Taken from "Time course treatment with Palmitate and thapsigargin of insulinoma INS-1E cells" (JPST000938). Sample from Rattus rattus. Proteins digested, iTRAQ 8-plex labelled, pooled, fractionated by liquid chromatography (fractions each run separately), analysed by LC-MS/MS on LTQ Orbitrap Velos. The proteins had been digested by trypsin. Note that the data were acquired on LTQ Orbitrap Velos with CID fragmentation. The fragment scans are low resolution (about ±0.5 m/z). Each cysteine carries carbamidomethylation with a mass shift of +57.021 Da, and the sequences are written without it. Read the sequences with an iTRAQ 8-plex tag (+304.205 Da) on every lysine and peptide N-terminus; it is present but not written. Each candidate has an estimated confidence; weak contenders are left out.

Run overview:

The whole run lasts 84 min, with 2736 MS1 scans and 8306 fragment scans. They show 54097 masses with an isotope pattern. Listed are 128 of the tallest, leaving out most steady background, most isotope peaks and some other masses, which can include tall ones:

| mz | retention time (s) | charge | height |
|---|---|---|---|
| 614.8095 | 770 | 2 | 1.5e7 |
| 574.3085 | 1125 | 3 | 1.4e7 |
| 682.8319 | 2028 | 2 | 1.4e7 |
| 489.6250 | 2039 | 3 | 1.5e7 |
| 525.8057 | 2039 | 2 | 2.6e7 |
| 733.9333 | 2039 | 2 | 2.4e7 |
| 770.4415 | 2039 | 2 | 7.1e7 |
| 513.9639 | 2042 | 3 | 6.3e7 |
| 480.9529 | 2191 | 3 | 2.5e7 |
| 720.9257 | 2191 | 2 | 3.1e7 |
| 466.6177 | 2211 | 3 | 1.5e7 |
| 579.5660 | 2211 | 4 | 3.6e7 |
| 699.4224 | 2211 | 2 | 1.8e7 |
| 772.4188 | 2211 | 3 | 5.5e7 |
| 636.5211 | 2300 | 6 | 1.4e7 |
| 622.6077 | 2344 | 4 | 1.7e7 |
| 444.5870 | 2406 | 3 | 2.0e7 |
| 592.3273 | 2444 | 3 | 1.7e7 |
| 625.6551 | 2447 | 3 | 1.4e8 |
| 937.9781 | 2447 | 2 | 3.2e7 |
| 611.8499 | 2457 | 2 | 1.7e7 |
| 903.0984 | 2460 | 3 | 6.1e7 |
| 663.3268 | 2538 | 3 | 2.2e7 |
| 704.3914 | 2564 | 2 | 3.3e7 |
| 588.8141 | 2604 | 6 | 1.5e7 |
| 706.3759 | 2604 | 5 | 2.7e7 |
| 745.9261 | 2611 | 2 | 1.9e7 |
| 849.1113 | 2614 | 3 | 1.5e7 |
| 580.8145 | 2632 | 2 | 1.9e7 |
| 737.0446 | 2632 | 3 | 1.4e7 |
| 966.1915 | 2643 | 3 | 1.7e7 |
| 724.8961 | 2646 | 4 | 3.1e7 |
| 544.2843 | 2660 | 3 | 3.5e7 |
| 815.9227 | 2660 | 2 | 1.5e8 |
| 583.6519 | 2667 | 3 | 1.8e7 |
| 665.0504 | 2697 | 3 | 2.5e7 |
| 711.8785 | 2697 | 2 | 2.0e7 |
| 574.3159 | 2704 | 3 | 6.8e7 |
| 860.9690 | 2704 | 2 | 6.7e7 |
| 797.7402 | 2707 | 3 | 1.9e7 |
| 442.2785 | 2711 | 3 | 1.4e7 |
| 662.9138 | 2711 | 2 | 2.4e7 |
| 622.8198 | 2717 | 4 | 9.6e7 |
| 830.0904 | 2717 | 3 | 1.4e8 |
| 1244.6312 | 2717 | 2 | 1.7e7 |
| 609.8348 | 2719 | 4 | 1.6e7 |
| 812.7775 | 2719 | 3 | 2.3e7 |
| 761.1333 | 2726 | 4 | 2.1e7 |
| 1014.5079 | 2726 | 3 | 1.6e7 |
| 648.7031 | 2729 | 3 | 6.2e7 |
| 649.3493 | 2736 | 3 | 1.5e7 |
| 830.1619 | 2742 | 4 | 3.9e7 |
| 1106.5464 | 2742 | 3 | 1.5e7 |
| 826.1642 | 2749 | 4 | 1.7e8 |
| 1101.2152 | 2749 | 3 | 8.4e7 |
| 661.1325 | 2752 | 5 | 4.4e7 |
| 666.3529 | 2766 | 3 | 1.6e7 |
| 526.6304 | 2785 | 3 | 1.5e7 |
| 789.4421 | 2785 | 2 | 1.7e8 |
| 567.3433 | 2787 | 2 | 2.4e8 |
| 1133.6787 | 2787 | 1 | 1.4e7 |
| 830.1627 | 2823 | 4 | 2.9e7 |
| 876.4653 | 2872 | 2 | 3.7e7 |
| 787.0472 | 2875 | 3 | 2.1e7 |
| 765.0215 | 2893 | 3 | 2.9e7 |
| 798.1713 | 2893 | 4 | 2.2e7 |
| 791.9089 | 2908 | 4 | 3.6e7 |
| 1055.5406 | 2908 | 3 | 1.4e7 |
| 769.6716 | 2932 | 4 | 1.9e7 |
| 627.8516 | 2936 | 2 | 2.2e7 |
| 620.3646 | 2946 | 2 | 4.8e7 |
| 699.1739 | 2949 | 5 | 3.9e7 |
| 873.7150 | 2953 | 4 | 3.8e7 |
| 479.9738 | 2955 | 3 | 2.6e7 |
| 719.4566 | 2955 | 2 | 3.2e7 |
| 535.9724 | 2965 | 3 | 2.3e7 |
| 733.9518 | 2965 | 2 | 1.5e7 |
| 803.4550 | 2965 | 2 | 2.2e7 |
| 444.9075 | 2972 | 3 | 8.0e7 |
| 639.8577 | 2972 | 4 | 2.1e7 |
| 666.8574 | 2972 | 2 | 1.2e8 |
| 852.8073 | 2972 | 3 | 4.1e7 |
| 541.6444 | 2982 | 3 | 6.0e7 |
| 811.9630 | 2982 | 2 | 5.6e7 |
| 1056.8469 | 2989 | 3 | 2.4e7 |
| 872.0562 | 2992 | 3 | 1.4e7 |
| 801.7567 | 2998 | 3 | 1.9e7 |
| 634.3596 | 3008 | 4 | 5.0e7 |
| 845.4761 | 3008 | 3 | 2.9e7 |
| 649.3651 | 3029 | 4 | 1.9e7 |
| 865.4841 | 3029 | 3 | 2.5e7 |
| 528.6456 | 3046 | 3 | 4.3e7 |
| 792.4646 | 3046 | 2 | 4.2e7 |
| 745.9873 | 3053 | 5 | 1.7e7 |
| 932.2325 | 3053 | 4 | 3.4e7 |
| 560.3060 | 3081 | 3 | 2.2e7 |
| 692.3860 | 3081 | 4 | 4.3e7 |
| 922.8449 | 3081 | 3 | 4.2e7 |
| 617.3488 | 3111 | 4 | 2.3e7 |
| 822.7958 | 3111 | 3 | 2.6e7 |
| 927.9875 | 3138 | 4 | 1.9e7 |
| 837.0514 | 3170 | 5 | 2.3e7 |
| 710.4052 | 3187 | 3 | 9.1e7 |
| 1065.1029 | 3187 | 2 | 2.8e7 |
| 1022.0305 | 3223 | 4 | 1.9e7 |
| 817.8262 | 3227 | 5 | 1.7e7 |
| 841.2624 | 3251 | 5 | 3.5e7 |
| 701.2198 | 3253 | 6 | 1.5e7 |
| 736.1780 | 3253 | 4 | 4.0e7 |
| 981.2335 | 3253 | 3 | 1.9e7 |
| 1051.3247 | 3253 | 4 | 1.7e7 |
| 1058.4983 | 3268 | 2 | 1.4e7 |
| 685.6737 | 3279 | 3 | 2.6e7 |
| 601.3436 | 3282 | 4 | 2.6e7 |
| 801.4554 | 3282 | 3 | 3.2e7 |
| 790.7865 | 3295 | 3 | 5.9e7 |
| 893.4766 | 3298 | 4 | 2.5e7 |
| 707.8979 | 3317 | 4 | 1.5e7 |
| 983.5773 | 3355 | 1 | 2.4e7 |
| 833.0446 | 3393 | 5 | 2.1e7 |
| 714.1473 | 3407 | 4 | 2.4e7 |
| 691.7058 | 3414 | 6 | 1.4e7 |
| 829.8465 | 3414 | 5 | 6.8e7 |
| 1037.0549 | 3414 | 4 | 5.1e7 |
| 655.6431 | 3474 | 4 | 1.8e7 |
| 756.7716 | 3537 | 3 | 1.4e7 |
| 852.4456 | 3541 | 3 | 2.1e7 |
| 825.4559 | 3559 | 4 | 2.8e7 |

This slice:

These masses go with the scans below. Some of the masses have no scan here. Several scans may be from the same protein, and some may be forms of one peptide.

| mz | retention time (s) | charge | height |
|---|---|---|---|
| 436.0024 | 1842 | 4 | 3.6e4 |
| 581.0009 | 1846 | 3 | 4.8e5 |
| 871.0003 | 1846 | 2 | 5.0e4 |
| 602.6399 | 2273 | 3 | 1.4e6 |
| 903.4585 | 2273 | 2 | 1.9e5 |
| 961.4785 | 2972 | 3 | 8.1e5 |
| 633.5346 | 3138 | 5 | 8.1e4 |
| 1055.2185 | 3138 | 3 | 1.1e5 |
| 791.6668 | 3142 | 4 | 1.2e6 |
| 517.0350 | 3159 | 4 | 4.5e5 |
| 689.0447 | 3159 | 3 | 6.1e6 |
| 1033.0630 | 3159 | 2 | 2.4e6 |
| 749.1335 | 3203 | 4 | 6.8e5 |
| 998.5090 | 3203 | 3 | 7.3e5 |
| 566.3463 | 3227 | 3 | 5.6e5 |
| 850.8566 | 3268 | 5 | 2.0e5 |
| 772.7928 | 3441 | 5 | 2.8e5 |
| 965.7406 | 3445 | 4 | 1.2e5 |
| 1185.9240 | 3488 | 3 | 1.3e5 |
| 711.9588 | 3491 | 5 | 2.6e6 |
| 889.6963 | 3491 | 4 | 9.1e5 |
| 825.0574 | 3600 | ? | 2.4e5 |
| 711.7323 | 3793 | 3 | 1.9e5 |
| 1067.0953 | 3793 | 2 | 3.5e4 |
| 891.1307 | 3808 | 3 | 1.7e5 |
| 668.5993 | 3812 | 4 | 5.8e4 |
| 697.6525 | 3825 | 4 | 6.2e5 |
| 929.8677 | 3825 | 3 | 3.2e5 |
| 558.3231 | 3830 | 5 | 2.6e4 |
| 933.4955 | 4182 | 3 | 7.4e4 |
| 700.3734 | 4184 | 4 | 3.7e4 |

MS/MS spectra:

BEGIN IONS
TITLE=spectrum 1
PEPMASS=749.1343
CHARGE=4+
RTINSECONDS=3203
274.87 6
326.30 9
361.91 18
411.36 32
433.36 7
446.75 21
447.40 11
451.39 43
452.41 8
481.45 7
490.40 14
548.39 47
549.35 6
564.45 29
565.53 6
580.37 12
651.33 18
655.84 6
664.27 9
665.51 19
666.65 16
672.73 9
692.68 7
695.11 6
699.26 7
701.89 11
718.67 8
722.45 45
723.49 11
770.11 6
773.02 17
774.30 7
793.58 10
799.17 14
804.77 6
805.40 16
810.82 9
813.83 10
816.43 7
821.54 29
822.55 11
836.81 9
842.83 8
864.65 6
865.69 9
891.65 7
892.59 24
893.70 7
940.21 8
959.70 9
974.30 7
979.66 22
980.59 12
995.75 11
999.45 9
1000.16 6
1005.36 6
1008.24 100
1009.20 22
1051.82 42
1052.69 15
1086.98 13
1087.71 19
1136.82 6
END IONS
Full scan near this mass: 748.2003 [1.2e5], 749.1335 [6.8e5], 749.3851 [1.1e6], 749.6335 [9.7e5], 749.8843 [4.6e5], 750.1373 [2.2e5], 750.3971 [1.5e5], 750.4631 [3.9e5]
Identified fragments:
451.39 → y(1)
564.45 → y(2)
665.51 → y(3)
793.58 → y(4)
864.65 → y(5)
865.69 → y(12)^2
959.70 → y(14)^2
1008.24 → y(15)^2
1051.82 → y(16)^2
1086.98 → y(17)^2
1136.82 → y(18)^2
580.37 → b(3)
651.33 → b(4)
722.45 → b(5)
821.54 → b(6)
411.36 → b(6)^2
892.59 → b(7)
979.66 → b(8)
770.11 → b(13)^2
452.41 → y(1) isotope
565.53 → y(2) isotope
723.49 → b(5) isotope
822.55 → b(6) isotope
893.70 → b(7) isotope
980.59 → b(8) isotope
Top candidate: AGM[Oxidation]AAVASPTSNCDLESFAQTLK
Reliability: 99%

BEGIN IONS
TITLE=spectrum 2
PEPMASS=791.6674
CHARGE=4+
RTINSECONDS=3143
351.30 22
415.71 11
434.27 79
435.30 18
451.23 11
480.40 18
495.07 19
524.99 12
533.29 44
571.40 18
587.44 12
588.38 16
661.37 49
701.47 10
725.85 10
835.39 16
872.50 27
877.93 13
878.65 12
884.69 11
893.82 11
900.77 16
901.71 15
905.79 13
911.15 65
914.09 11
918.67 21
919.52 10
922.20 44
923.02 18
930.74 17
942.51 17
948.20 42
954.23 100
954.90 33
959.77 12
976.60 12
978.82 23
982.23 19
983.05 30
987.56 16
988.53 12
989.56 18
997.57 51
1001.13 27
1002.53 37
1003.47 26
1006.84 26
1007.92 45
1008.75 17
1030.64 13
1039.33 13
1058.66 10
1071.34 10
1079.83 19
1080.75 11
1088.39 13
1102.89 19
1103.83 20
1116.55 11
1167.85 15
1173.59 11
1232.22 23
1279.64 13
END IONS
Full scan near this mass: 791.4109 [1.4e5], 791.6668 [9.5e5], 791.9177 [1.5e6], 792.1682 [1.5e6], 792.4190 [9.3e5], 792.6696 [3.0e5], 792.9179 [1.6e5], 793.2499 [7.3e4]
Identified fragments:
588.38 → y(5)
701.47 → y(6)
351.30 → y(6)^2
480.40 → y(8)^2
930.74 → y(16)^2
835.39 → y(22)^3
911.15 → y(24)^3
434.27 → b(1)
533.29 → b(2)
661.37 → b(3)
918.67 → b(5)
989.56 → b(6)
982.23 → b(15)^2
1167.85 → b(18)^2
1232.22 → b(19)^2
997.57 → b(24)^3
571.40 → y(5)-NH3
942.51 → y(8)-NH3
1173.59 → b(8)-H2O
1088.39 → y(19)^2 or y(9)
435.30 → b(1) isotope
919.52 → b(5) isotope
Top candidate: EVQEQATTLGTERNTLEEELASVRR
Reliability: 99%

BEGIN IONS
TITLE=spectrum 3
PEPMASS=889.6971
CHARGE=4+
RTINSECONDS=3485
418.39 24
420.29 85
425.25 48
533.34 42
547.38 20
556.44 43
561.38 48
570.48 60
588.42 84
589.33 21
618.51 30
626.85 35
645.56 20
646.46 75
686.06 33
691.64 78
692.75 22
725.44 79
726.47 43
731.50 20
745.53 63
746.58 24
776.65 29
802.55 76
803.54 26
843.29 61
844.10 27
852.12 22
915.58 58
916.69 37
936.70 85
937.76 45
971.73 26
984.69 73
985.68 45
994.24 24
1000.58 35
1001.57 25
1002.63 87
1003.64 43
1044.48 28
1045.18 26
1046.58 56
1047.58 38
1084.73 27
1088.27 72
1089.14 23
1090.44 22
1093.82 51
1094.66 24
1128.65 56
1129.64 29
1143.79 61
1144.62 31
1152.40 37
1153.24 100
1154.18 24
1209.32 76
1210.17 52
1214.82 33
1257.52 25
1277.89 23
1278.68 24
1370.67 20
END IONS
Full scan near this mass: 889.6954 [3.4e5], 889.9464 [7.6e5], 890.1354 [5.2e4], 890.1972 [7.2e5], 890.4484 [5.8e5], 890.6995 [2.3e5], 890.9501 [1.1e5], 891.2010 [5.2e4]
Identified fragments:
425.25 → y(3)
588.42 → y(4)
725.44 → y(5)
1000.58 → y(7)
1128.65 → y(8)
1257.52 → y(9)
1370.67 → y(10)
686.06 → y(10)^2
936.70 → y(15)^2
994.24 → y(16)^2
1044.48 → y(17)^2
1088.27 → y(18)^2
1152.40 → y(19)^2
1209.32 → y(20)^2
1277.89 → y(21)^2
852.12 → y(21)^3
1046.58 → y(27)^3
420.29 → b(1)
533.34 → b(2)
646.46 → b(3)
745.53 → b(4)
802.55 → b(5)
915.58 → b(6)
1002.63 → b(7)
691.64 → b(10)^2
843.29 → b(13)^2
971.73 → b(16)^2
1093.82 → b(18)^2
1214.82 → b(20)^2
1278.68 → b(21)^2
1090.44 → b(26)^3
984.69 → b(7)-H2O
1084.73 → b(18)-H2O^2
618.51 → a(3)
589.33 → y(4) isotope
726.47 → y(5) isotope
746.58 → b(4) isotope
803.54 → b(5) isotope
916.69 → b(6) isotope
985.68 → b(7)-H2O isotope
1001.57 → y(7) isotope
1003.64 → b(7) isotope
1129.64 → y(8) isotope
Top candidate: DILVGLSHLESTDAGEEDLEQQFHYHLR
Reliability: 99%

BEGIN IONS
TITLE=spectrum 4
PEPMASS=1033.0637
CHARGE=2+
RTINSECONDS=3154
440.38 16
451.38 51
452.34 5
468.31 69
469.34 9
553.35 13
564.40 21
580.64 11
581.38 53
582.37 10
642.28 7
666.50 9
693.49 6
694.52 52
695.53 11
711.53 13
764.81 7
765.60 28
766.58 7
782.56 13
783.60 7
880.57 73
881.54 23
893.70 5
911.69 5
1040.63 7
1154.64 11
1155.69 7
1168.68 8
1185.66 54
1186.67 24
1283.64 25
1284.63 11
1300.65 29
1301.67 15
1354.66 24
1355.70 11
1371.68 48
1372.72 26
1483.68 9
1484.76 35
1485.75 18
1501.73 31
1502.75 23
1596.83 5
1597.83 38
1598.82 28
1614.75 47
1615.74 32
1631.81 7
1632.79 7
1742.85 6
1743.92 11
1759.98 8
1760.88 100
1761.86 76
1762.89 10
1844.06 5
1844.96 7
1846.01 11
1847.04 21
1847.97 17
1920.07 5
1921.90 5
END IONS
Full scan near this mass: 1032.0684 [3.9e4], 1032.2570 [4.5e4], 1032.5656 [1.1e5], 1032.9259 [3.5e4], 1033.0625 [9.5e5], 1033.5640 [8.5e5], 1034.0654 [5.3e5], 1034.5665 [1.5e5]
Identified fragments:
451.38 → y(1)
564.40 → y(2)
711.53 → y(3)
782.56 → y(4)
911.69 → y(5)
1185.66 → y(7)
1300.65 → y(8)
1371.68 → y(9)
1484.76 → y(10)
1597.83 → y(11)
468.31 → b(1)
581.38 → b(2)
694.52 → b(3)
765.60 → b(4)
880.57 → b(5)
1040.63 → b(6)
1154.64 → b(7)
1283.64 → b(8)
1354.66 → b(9)
1501.73 → b(10)
1614.75 → b(11)
693.49 → y(3)-H2O
893.70 → y(5)-H2O
1168.68 → y(7)-NH3
1483.68 → b(10)-H2O
1596.83 → b(11)-H2O
440.38 → a(1)
553.35 → a(2)
666.50 → a(3)
452.34 → y(1) isotope
469.34 → b(1) isotope
582.37 → b(2) isotope
695.53 → b(3) isotope
766.58 → b(4) isotope
783.60 → y(4) isotope
881.54 → b(5) isotope
1155.69 → b(7) isotope
1186.67 → y(7) isotope
1284.63 → b(8) isotope
1301.67 → y(8) isotope
1355.70 → b(9) isotope
1372.72 → y(9) isotope
1485.75 → y(10) isotope
1502.75 → b(10) isotope
1598.82 → y(11) isotope
1615.74 → b(11) isotope
Top candidate: YLLADCNEAFIK
Reliability: 99%

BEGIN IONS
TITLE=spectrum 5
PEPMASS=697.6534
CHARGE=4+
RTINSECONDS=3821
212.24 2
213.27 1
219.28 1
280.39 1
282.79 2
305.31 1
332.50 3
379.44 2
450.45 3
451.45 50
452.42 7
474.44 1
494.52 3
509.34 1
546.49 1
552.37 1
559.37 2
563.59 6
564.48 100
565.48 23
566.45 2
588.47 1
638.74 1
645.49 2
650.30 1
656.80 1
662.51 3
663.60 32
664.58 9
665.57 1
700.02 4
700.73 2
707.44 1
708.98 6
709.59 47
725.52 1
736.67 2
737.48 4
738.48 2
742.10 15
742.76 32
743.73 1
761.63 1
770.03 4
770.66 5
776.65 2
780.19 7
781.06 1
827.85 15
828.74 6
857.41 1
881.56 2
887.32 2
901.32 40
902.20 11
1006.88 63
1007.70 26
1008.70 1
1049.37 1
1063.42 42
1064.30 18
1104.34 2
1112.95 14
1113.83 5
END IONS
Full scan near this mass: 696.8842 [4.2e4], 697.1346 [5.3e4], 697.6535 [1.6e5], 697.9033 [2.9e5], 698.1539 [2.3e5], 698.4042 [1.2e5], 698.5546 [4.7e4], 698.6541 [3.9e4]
Identified fragments:
451.45 → y(1)
564.48 → y(2)
282.79 → y(2)^2
663.60 → y(3)
332.50 → y(3)^2
494.52 → y(6)^2
737.48 → b(4)
770.03 → b(11)^2
827.85 → b(12)^2
901.32 → b(13)^2
1006.88 → b(15)^2
1063.42 → b(16)^2
1112.95 → b(17)^2
452.42 → y(1) isotope
565.48 → y(2) isotope
664.58 → y(3) isotope
738.48 → b(4) isotope
Top candidate: GM[Oxidation]LDPLEVHLLDFPNIVIK
Reliability: 99%

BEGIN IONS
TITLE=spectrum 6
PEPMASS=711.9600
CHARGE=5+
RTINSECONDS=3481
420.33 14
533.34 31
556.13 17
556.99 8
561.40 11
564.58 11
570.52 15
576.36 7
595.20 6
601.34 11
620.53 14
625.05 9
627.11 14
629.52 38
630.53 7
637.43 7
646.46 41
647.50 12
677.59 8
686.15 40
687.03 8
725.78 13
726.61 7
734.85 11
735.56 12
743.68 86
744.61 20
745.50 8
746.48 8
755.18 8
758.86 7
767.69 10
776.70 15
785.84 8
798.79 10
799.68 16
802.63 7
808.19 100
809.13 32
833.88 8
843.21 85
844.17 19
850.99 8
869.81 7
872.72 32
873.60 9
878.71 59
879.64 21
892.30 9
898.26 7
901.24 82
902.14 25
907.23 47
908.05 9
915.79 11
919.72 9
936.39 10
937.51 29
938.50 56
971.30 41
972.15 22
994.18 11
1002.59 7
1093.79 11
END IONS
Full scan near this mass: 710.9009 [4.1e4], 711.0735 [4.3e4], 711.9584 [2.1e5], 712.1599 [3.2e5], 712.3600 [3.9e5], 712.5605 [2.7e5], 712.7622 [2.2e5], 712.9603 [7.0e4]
The same neutral mass as scan 3, at another charge and at about the same time. The peaks in common include that scan's b(5), b(6), b(7), b(13)^2, b(18)^2, y(10)^2, y(15)^2 and y(16)^2.
Identified fragments:
629.52 → y(9)^2
686.15 → y(10)^2
743.68 → y(11)^2
808.19 → y(12)^2
901.24 → y(14)^2
601.34 → y(14)^3
936.39 → y(15)^2
994.18 → y(16)^2
420.33 → b(1)
533.34 → b(2)
646.46 → b(3)
802.63 → b(5)
915.79 → b(6)
1002.59 → b(7)
627.11 → b(9)^2
785.84 → b(12)^2
843.21 → b(13)^2
878.71 → b(14)^2
907.23 → b(15)^2
1093.79 → b(18)^2
898.26 → b(15)-H2O^2
872.72 → y(6) or y(13)^2
647.50 → b(3) isotope
Top candidate: DILVGLSHLESTDAGEEDLEQQFHYHLR
Reliability: 99%

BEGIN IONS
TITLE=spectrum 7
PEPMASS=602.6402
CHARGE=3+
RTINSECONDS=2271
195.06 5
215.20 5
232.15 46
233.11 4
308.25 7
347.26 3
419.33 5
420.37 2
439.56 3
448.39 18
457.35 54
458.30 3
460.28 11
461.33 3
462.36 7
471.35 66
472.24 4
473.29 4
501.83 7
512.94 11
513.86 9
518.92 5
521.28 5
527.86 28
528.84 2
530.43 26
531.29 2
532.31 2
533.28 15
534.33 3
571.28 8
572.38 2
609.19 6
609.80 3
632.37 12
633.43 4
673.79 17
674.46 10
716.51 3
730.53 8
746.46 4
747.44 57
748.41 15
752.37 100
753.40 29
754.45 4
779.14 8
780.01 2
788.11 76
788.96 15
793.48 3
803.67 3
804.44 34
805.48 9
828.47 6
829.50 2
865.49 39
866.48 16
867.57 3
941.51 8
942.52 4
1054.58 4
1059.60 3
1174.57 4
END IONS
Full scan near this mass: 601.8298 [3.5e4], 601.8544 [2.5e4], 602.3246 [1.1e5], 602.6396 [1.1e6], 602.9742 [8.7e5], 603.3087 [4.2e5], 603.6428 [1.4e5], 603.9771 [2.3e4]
Identified fragments:
232.15 → y(2)
347.26 → y(3)
460.28 → y(4)
752.37 → y(6)
865.49 → y(7)
501.83 → y(8)^2
1059.60 → y(9)
530.43 → y(9)^2
1174.57 → y(10)
419.33 → b(1)
533.28 → b(2)
632.37 → b(3)
747.44 → b(4)
804.44 → b(5)
941.51 → b(6)
471.35 → b(6)^2
1054.58 → b(7)
527.86 → b(7)^2
673.79 → b(9)^2
730.53 → b(10)^2
788.11 → b(11)^2
215.20 → y(2)-NH3
571.28 → y(5)-H2O
461.33 → y(4) isotope
534.33 → b(2) isotope
633.43 → b(3) isotope
748.41 → b(4) isotope
753.40 → y(6) isotope
805.48 → b(5) isotope
866.48 → y(7) isotope
942.52 → b(6) isotope
Top candidate: NNVDGHLYELDGR
Reliability: 99%

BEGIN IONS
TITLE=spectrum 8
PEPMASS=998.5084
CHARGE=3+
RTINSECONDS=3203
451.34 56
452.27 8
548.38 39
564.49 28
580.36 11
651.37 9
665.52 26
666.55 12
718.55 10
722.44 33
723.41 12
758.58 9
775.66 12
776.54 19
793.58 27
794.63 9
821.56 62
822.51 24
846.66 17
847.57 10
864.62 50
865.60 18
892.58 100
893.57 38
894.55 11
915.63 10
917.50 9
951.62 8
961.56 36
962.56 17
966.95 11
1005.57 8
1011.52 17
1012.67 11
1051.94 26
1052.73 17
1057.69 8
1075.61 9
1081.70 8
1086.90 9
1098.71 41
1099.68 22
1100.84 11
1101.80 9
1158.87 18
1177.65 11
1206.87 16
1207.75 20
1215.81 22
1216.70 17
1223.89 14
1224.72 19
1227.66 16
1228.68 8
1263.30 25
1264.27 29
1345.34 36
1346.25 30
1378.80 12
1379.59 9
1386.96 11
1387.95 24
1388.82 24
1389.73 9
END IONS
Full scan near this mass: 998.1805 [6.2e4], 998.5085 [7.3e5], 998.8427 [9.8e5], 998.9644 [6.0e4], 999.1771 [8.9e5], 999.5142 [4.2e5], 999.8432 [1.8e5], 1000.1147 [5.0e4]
Same neutral mass as scan 1, at another charge and at about the same time. The peaks in common include that scan's b(5), b(6), b(7), y(1), y(2), y(3), y(4) and y(5).
Identified fragments:
451.34 → y(1)
564.49 → y(2)
665.52 → y(3)
793.58 → y(4)
864.62 → y(5)
1098.71 → y(7)
1227.66 → y(8)
1207.75 → y(20)^2
580.36 → b(3)
651.37 → b(4)
722.44 → b(5)
821.56 → b(6)
892.58 → b(7)
1177.65 → b(10)
1378.80 → b(12)
1215.81 → b(21)^2
776.54 → y(4)-NH3
1081.70 → y(7)-NH3
961.56 → b(8)-H2O
1206.87 → b(21)-H2O^2
1263.30 → b(22)-H2O^2
951.62 → a(8)
452.27 → y(1) isotope
666.55 → y(3) isotope
723.41 → b(5) isotope
794.63 → y(4) isotope
822.51 → b(6) isotope
893.57 → b(7) isotope
962.56 → b(8)-H2O isotope
1099.68 → y(7) isotope
1228.68 → y(8) isotope
Top candidate: AGM[Oxidation]AAVASPTSNCDLESFAQTLK
Reliability: 99%

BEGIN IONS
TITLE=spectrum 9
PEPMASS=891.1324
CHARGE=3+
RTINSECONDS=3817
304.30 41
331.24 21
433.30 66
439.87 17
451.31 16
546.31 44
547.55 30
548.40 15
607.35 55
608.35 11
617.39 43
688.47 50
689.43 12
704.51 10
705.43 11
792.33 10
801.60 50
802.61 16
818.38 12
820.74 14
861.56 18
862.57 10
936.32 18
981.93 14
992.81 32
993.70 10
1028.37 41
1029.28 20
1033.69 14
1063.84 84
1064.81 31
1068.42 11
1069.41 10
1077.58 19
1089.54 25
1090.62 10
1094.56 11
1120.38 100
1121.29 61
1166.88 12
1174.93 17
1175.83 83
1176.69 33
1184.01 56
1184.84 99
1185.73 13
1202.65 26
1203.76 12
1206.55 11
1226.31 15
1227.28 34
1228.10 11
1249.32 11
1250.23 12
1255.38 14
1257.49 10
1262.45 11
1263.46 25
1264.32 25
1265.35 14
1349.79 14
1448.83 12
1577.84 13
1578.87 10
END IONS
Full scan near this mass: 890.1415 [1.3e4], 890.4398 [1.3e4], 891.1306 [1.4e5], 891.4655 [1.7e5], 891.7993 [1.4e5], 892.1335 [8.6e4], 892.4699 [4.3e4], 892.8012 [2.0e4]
Identified fragments:
331.24 → y(2)
607.35 → y(4)
304.30 → y(4)^2
439.87 → y(7)^2
1094.56 → y(9)
792.33 → y(13)^2
820.74 → y(14)^2
936.32 → y(16)^2
992.81 → y(17)^2
1028.37 → y(18)^2
1063.84 → y(19)^2
1120.38 → y(20)^2
433.30 → b(1)
546.31 → b(2)
617.39 → b(3)
688.47 → b(4)
801.60 → b(5)
1089.54 → b(8)
1202.65 → b(9)
1349.79 → b(10)
1448.83 → b(11)
1577.84 → b(12)
1249.32 → b(20)^2
705.43 → y(5)-NH3
1077.58 → y(9)-NH3
1206.55 → y(10)-NH3
608.35 → y(4) isotope
689.43 → b(4) isotope
802.61 → b(5) isotope
1090.62 → b(8) isotope
1203.76 → b(9) isotope
1578.87 → b(12) isotope
Top candidate: QLAALACGLFVESEGVDFERR
Reliability: 99%

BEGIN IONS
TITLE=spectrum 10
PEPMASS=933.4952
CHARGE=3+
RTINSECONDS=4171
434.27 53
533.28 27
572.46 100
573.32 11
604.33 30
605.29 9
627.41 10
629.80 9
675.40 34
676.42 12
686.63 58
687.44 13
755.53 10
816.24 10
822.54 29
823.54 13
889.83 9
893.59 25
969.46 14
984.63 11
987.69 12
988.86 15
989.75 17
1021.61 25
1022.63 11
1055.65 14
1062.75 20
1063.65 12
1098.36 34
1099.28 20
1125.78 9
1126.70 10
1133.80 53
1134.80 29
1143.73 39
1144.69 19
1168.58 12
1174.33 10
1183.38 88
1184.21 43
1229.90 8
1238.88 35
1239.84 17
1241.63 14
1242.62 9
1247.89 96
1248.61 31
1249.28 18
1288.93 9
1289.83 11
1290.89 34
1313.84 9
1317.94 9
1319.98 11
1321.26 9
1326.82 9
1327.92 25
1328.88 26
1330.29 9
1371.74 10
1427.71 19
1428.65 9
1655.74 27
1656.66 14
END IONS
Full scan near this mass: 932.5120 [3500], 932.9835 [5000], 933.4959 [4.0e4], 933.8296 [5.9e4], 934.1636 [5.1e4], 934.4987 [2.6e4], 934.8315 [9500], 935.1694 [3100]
Identified fragments:
1143.73 → y(11)
572.46 → y(11)^2
629.80 → y(12)^2
1371.74 → y(13)
686.63 → y(13)^2
816.24 → y(16)^2
889.83 → y(17)^2
988.86 → y(19)^2
1062.75 → y(20)^2
1098.36 → y(21)^2
1133.80 → y(22)^2
1183.38 → y(23)^2
434.27 → b(1)
533.28 → b(2)
604.33 → b(3)
675.40 → b(4)
822.54 → b(5)
893.59 → b(6)
1021.61 → b(7)
1168.58 → b(8)
1427.71 → b(11)
1655.74 → b(13)
627.41 → y(6)-NH3
755.53 → y(7)-NH3
984.63 → y(9)-NH3
1055.65 → y(10)-NH3
1126.70 → y(11)-NH3
1174.33 → y(23)-H2O^2
1125.78 → b(19)-H2O^2 or y(11)-H2O
605.29 → b(3) isotope
676.42 → b(4) isotope
823.54 → b(5) isotope
1022.63 → b(7) isotope
1144.69 → y(11) isotope
1428.65 → b(11) isotope
1656.66 → b(13) isotope
Top candidate: EVAAFAQFGSDLDAATQQLLSRGV
Reliability: 90%

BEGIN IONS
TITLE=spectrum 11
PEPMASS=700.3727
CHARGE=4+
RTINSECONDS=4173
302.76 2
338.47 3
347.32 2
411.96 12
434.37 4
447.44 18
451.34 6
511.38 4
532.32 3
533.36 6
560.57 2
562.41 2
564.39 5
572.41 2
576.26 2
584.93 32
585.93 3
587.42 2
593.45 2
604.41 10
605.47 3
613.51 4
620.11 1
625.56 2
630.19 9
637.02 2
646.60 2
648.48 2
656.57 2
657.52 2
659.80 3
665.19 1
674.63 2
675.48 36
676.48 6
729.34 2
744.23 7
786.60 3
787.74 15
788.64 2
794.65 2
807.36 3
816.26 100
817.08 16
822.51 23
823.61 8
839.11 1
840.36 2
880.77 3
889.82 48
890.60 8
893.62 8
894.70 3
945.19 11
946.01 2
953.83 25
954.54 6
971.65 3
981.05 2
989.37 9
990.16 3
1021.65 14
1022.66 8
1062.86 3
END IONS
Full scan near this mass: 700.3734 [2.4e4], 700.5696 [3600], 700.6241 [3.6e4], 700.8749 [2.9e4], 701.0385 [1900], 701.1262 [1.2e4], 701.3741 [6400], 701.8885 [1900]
Same neutral mass as scan 10, at another charge and at about the same time. Recurring here: scan 10's b(4), b(5), b(6), b(7), y(11)^2, y(12)^2, y(16)^2 and y(17)^2.
Identified fragments:
572.41 → y(11)^2
630.19 → y(12)^2
787.74 → y(15)^2
816.26 → y(16)^2
889.82 → y(17)^2
953.83 → y(18)^2
989.37 → y(19)^2
434.37 → b(1)
533.36 → b(2)
604.41 → b(3)
675.48 → b(4)
822.51 → b(5)
411.96 → b(5)^2
893.62 → b(6)
447.44 → b(6)^2
1021.65 → b(7)
584.93 → b(8)^2
605.47 → b(3) isotope
676.48 → b(4) isotope
823.61 → b(5) isotope
894.70 → b(6) isotope
1022.66 → b(7) isotope
Top candidate: EVAAFAQFGSDLDAATQQLLSRGV
Reliability: 99%

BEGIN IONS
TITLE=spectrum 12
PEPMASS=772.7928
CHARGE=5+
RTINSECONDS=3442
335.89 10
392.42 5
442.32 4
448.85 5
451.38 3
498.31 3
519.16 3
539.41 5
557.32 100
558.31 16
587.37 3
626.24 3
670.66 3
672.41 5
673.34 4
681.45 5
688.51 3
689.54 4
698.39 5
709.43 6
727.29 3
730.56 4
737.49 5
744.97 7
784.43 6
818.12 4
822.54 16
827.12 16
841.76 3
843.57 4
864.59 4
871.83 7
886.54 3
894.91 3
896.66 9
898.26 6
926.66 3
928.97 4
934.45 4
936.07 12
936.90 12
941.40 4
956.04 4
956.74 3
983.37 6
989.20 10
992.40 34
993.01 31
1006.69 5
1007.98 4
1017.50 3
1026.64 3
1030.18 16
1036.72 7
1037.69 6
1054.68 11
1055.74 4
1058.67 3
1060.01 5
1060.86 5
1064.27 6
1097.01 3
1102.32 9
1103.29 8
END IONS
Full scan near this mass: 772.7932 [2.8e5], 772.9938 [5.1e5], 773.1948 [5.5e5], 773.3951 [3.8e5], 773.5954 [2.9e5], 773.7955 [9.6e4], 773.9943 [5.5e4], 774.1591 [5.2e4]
Identified fragments:
557.32 → y(5)
672.41 → y(6)
886.54 → y(8)
1054.68 → y(10)
989.20 → y(26)^3
335.89 → b(3)^2
896.66 → b(5)
992.40 → b(23)^3
1030.18 → b(24)^3
1102.32 → b(26)^3
539.41 → y(5)-H2O
822.54 → y(22)-H2O^3
936.07 → b(13)-H2O^2 or b(21)^3
558.31 → y(5) isotope
1055.74 → y(10) isotope
Top candidate: HLDLIYNFGCHLTDDYRPGVDPALTDPTLAR
Reliability: 98%

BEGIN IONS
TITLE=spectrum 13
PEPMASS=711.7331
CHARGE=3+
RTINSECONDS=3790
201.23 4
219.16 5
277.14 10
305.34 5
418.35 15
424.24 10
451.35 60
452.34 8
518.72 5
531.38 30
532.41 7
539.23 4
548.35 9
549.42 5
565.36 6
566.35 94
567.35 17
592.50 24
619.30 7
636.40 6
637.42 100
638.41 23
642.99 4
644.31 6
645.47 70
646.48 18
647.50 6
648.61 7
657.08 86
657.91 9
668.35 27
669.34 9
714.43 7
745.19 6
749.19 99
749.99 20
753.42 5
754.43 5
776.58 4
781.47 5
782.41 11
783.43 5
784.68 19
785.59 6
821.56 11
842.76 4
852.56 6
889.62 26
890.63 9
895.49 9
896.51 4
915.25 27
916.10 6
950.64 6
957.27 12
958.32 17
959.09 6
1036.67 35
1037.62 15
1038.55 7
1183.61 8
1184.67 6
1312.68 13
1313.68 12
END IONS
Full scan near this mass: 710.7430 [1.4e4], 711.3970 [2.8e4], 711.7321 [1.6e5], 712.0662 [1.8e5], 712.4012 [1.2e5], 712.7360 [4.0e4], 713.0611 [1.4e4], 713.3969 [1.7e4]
Identified fragments:
451.35 → y(1)
566.35 → y(2)
637.42 → y(3)
821.56 → y(5)
950.64 → y(6)
745.19 → y(10)^2
418.35 → b(1)
531.38 → b(2)
645.47 → b(3)
889.62 → b(5)
1036.67 → b(6)
1183.61 → b(7)
592.50 → b(7)^2
1312.68 → b(8)
657.08 → b(8)^2
749.19 → b(10)^2
784.68 → b(11)^2
548.35 → y(2)-H2O
452.34 → y(1) isotope
532.41 → b(2) isotope
567.35 → y(2) isotope
638.41 → y(3) isotope
646.48 → b(3) isotope
890.63 → b(5) isotope
1037.62 → b(6) isotope
1184.67 → b(7) isotope
1313.68 → b(8) isotope
Top candidate: ILNPFFM[Oxidation]EIAADK
Reliability: 99%

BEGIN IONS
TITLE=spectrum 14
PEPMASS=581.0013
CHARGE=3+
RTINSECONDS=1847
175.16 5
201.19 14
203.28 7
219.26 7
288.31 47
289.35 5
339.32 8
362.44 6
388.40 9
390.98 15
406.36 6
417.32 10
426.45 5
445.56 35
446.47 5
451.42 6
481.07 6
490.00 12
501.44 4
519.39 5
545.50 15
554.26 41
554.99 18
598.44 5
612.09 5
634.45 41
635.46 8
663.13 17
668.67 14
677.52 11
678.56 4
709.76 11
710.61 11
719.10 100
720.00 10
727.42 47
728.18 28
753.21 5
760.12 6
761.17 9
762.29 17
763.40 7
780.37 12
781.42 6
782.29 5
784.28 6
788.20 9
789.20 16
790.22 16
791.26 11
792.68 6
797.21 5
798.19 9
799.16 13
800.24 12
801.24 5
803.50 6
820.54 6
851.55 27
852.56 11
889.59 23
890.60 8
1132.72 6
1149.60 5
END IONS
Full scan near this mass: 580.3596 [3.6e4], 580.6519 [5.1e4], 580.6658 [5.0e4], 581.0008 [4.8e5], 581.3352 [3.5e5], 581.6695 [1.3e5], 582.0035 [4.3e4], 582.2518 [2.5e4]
Identified fragments:
175.16 → y(1)
288.31 → y(2)
417.32 → y(3)
490.00 → y(5)^2
554.26 → y(6)^2
612.09 → y(7)^2
668.67 → y(8)^2
406.36 → b(1)
519.39 → b(2)
634.45 → b(3)
598.44 → b(5)^2
663.13 → b(6)^2
727.42 → b(7)^2
784.28 → b(8)^2
545.50 → y(6)-H2O^2
501.44 → b(2)-H2O
635.46 → b(3) isotope
Top candidate: TIDEKEELR
Reliability: 99%

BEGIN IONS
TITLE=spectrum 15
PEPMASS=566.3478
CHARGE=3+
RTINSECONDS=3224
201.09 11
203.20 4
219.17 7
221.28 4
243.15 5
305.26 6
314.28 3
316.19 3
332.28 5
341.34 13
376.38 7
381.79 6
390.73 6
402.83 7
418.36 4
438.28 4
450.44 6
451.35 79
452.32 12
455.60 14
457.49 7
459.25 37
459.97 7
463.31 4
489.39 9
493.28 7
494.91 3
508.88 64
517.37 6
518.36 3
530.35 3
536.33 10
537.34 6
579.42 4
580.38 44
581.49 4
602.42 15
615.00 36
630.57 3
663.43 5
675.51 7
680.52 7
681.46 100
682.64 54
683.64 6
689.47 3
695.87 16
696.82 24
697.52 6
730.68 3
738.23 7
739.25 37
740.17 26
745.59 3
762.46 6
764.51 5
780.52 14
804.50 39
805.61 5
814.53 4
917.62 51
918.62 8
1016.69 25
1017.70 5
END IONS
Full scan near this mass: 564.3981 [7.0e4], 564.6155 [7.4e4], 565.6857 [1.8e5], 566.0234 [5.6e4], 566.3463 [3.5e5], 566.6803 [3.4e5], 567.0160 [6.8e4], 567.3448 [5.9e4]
Identified fragments:
451.35 → y(1)
580.38 → y(2)
681.46 → y(3)
341.34 → y(3)^2
780.52 → y(4)
376.38 → b(1)
489.39 → b(2)
602.42 → b(3)
689.47 → b(4)
804.50 → b(5)
402.83 → b(5)^2
917.62 → b(6)
459.25 → b(6)^2
1016.69 → b(7)
508.88 → b(7)^2
663.43 → y(3)-H2O
762.46 → y(4)-H2O
615.00 → b(9)-H2O^2
452.32 → y(1) isotope
581.49 → y(2) isotope
682.64 → y(3) isotope
805.61 → b(5) isotope
918.62 → b(6) isotope
1017.70 → b(7) isotope
Top candidate: ALLSDLVTEK
Reliability: 99%

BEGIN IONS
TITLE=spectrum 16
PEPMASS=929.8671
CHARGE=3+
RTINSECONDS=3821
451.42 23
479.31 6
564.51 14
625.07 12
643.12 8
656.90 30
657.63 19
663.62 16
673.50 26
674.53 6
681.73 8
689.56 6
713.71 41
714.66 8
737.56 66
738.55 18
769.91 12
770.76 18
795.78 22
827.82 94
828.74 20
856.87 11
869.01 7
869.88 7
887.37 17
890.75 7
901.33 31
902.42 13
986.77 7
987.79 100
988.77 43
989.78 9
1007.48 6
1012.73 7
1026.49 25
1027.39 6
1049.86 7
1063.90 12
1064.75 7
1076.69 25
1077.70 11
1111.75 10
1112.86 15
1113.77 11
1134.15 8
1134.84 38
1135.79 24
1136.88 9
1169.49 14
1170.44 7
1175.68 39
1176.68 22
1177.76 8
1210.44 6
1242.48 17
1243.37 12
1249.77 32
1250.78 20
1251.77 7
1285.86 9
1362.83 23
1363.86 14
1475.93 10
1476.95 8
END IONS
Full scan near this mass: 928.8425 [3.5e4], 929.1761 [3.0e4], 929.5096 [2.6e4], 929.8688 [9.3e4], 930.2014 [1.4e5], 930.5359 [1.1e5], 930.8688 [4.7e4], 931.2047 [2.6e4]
The same neutral mass as scan 5, in a different charge state and at about the same time. The peaks in common include scan 5's b(4), b(11)^2, b(12)^2, b(13)^2, b(17)^2, y(1), y(2) and y(3).
Identified fragments:
451.42 → y(1)
564.51 → y(2)
663.62 → y(3)
890.75 → y(5)
987.79 → y(6)
1134.84 → y(7)
1249.77 → y(8)
1362.83 → y(9)
1475.93 → y(10)
856.87 → y(12)^2
1026.49 → y(15)^2
737.56 → b(4)
1076.69 → b(7)
1175.68 → b(8)
656.90 → b(9)^2
713.71 → b(10)^2
769.91 → b(11)^2
827.82 → b(12)^2
901.33 → b(13)^2
1112.86 → b(17)^2
1169.49 → b(18)^2
988.77 → y(6) isotope
1077.70 → b(7) isotope
1135.79 → y(7) isotope
1176.68 → b(8) isotope
1250.78 → y(8) isotope
1363.86 → y(9) isotope
1476.95 → y(10) isotope
Top candidate: GM[Oxidation]LDPLEVHLLDFPNIVIK
Reliability: 99%

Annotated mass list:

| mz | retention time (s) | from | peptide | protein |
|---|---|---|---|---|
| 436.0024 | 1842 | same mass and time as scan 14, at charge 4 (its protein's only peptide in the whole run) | TIDEKEELR | Ubap1 (rests on one peptide) |
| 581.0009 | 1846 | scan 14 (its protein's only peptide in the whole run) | TIDEKEELR | Ubap1 (rests on one peptide) |
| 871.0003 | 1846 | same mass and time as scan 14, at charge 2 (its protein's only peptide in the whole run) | TIDEKEELR | Ubap1 (rests on one peptide) |
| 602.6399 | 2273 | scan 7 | NNVDGHLYELDGR | Uchl1 |
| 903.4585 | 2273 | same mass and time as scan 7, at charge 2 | NNVDGHLYELDGR | Uchl1 |
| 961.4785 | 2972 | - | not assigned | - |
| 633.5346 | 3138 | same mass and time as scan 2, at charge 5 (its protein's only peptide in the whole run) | EVQEQATTLGTERNTLEEELASVRR | Kifc1 (rests on one peptide) |
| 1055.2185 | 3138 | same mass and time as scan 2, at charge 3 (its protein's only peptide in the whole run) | EVQEQATTLGTERNTLEEELASVRR | Kifc1 (rests on one peptide) |
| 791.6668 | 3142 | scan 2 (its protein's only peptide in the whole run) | EVQEQATTLGTERNTLEEELASVRR | Kifc1 (rests on one peptide) |
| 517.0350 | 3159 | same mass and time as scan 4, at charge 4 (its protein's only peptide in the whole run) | YLLADCNEAFIK | Rad21 (rests on one peptide) |
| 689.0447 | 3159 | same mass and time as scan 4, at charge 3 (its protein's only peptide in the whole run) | YLLADCNEAFIK | Rad21 (rests on one peptide) |
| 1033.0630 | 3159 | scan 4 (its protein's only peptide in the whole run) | YLLADCNEAFIK | Rad21 (rests on one peptide) |
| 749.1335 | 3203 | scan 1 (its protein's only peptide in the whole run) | AGM[Oxidation]AAVASPTSNCDLESFAQTLK | Slc27a4 (rests on one peptide) |
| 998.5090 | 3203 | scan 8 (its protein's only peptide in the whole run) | AGM[Oxidation]AAVASPTSNCDLESFAQTLK | Slc27a4 (rests on one peptide) |
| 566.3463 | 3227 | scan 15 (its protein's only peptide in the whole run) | ALLSDLVTEK | Mfsd9 (rests on one peptide) |
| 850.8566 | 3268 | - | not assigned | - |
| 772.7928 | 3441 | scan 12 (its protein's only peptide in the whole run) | HLDLIYNFGCHLTDDYRPGVDPALTDPTLAR | Daxx (rests on one peptide) |
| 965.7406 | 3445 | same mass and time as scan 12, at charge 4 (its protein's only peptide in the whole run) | HLDLIYNFGCHLTDDYRPGVDPALTDPTLAR | Daxx (rests on one peptide) |
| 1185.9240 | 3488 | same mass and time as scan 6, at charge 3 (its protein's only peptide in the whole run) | DILVGLSHLESTDAGEEDLEQQFHYHLR | Mid1ip1 (rests on one peptide) |
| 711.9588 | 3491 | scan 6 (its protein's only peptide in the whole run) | DILVGLSHLESTDAGEEDLEQQFHYHLR | Mid1ip1 (rests on one peptide) |
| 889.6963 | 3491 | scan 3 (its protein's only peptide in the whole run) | DILVGLSHLESTDAGEEDLEQQFHYHLR | Mid1ip1 (rests on one peptide) |
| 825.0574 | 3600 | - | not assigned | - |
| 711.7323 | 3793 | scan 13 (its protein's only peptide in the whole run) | ILNPFFM[Oxidation]EIAADK | St3gal4 (rests on one peptide) |
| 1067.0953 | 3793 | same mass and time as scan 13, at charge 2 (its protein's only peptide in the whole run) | ILNPFFM[Oxidation]EIAADK | St3gal4 (rests on one peptide) |
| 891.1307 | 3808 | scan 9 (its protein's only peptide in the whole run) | QLAALACGLFVESEGVDFERR | Utp20 (rests on one peptide) |
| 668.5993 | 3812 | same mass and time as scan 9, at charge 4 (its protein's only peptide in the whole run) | QLAALACGLFVESEGVDFERR | Utp20 (rests on one peptide) |
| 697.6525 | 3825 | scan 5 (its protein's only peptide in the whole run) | GM[Oxidation]LDPLEVHLLDFPNIVIK | Prpf8 (rests on one peptide) |
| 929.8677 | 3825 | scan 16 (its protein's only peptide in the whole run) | GM[Oxidation]LDPLEVHLLDFPNIVIK | Prpf8 (rests on one peptide) |
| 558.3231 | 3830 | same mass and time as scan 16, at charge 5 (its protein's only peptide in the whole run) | GM[Oxidation]LDPLEVHLLDFPNIVIK | Prpf8 (rests on one peptide) |
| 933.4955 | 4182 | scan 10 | EVAAFAQFGSDLDAATQQLLSRGV | Atp5f1a |
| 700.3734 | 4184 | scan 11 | EVAAFAQFGSDLDAATQQLLSRGV | Atp5f1a |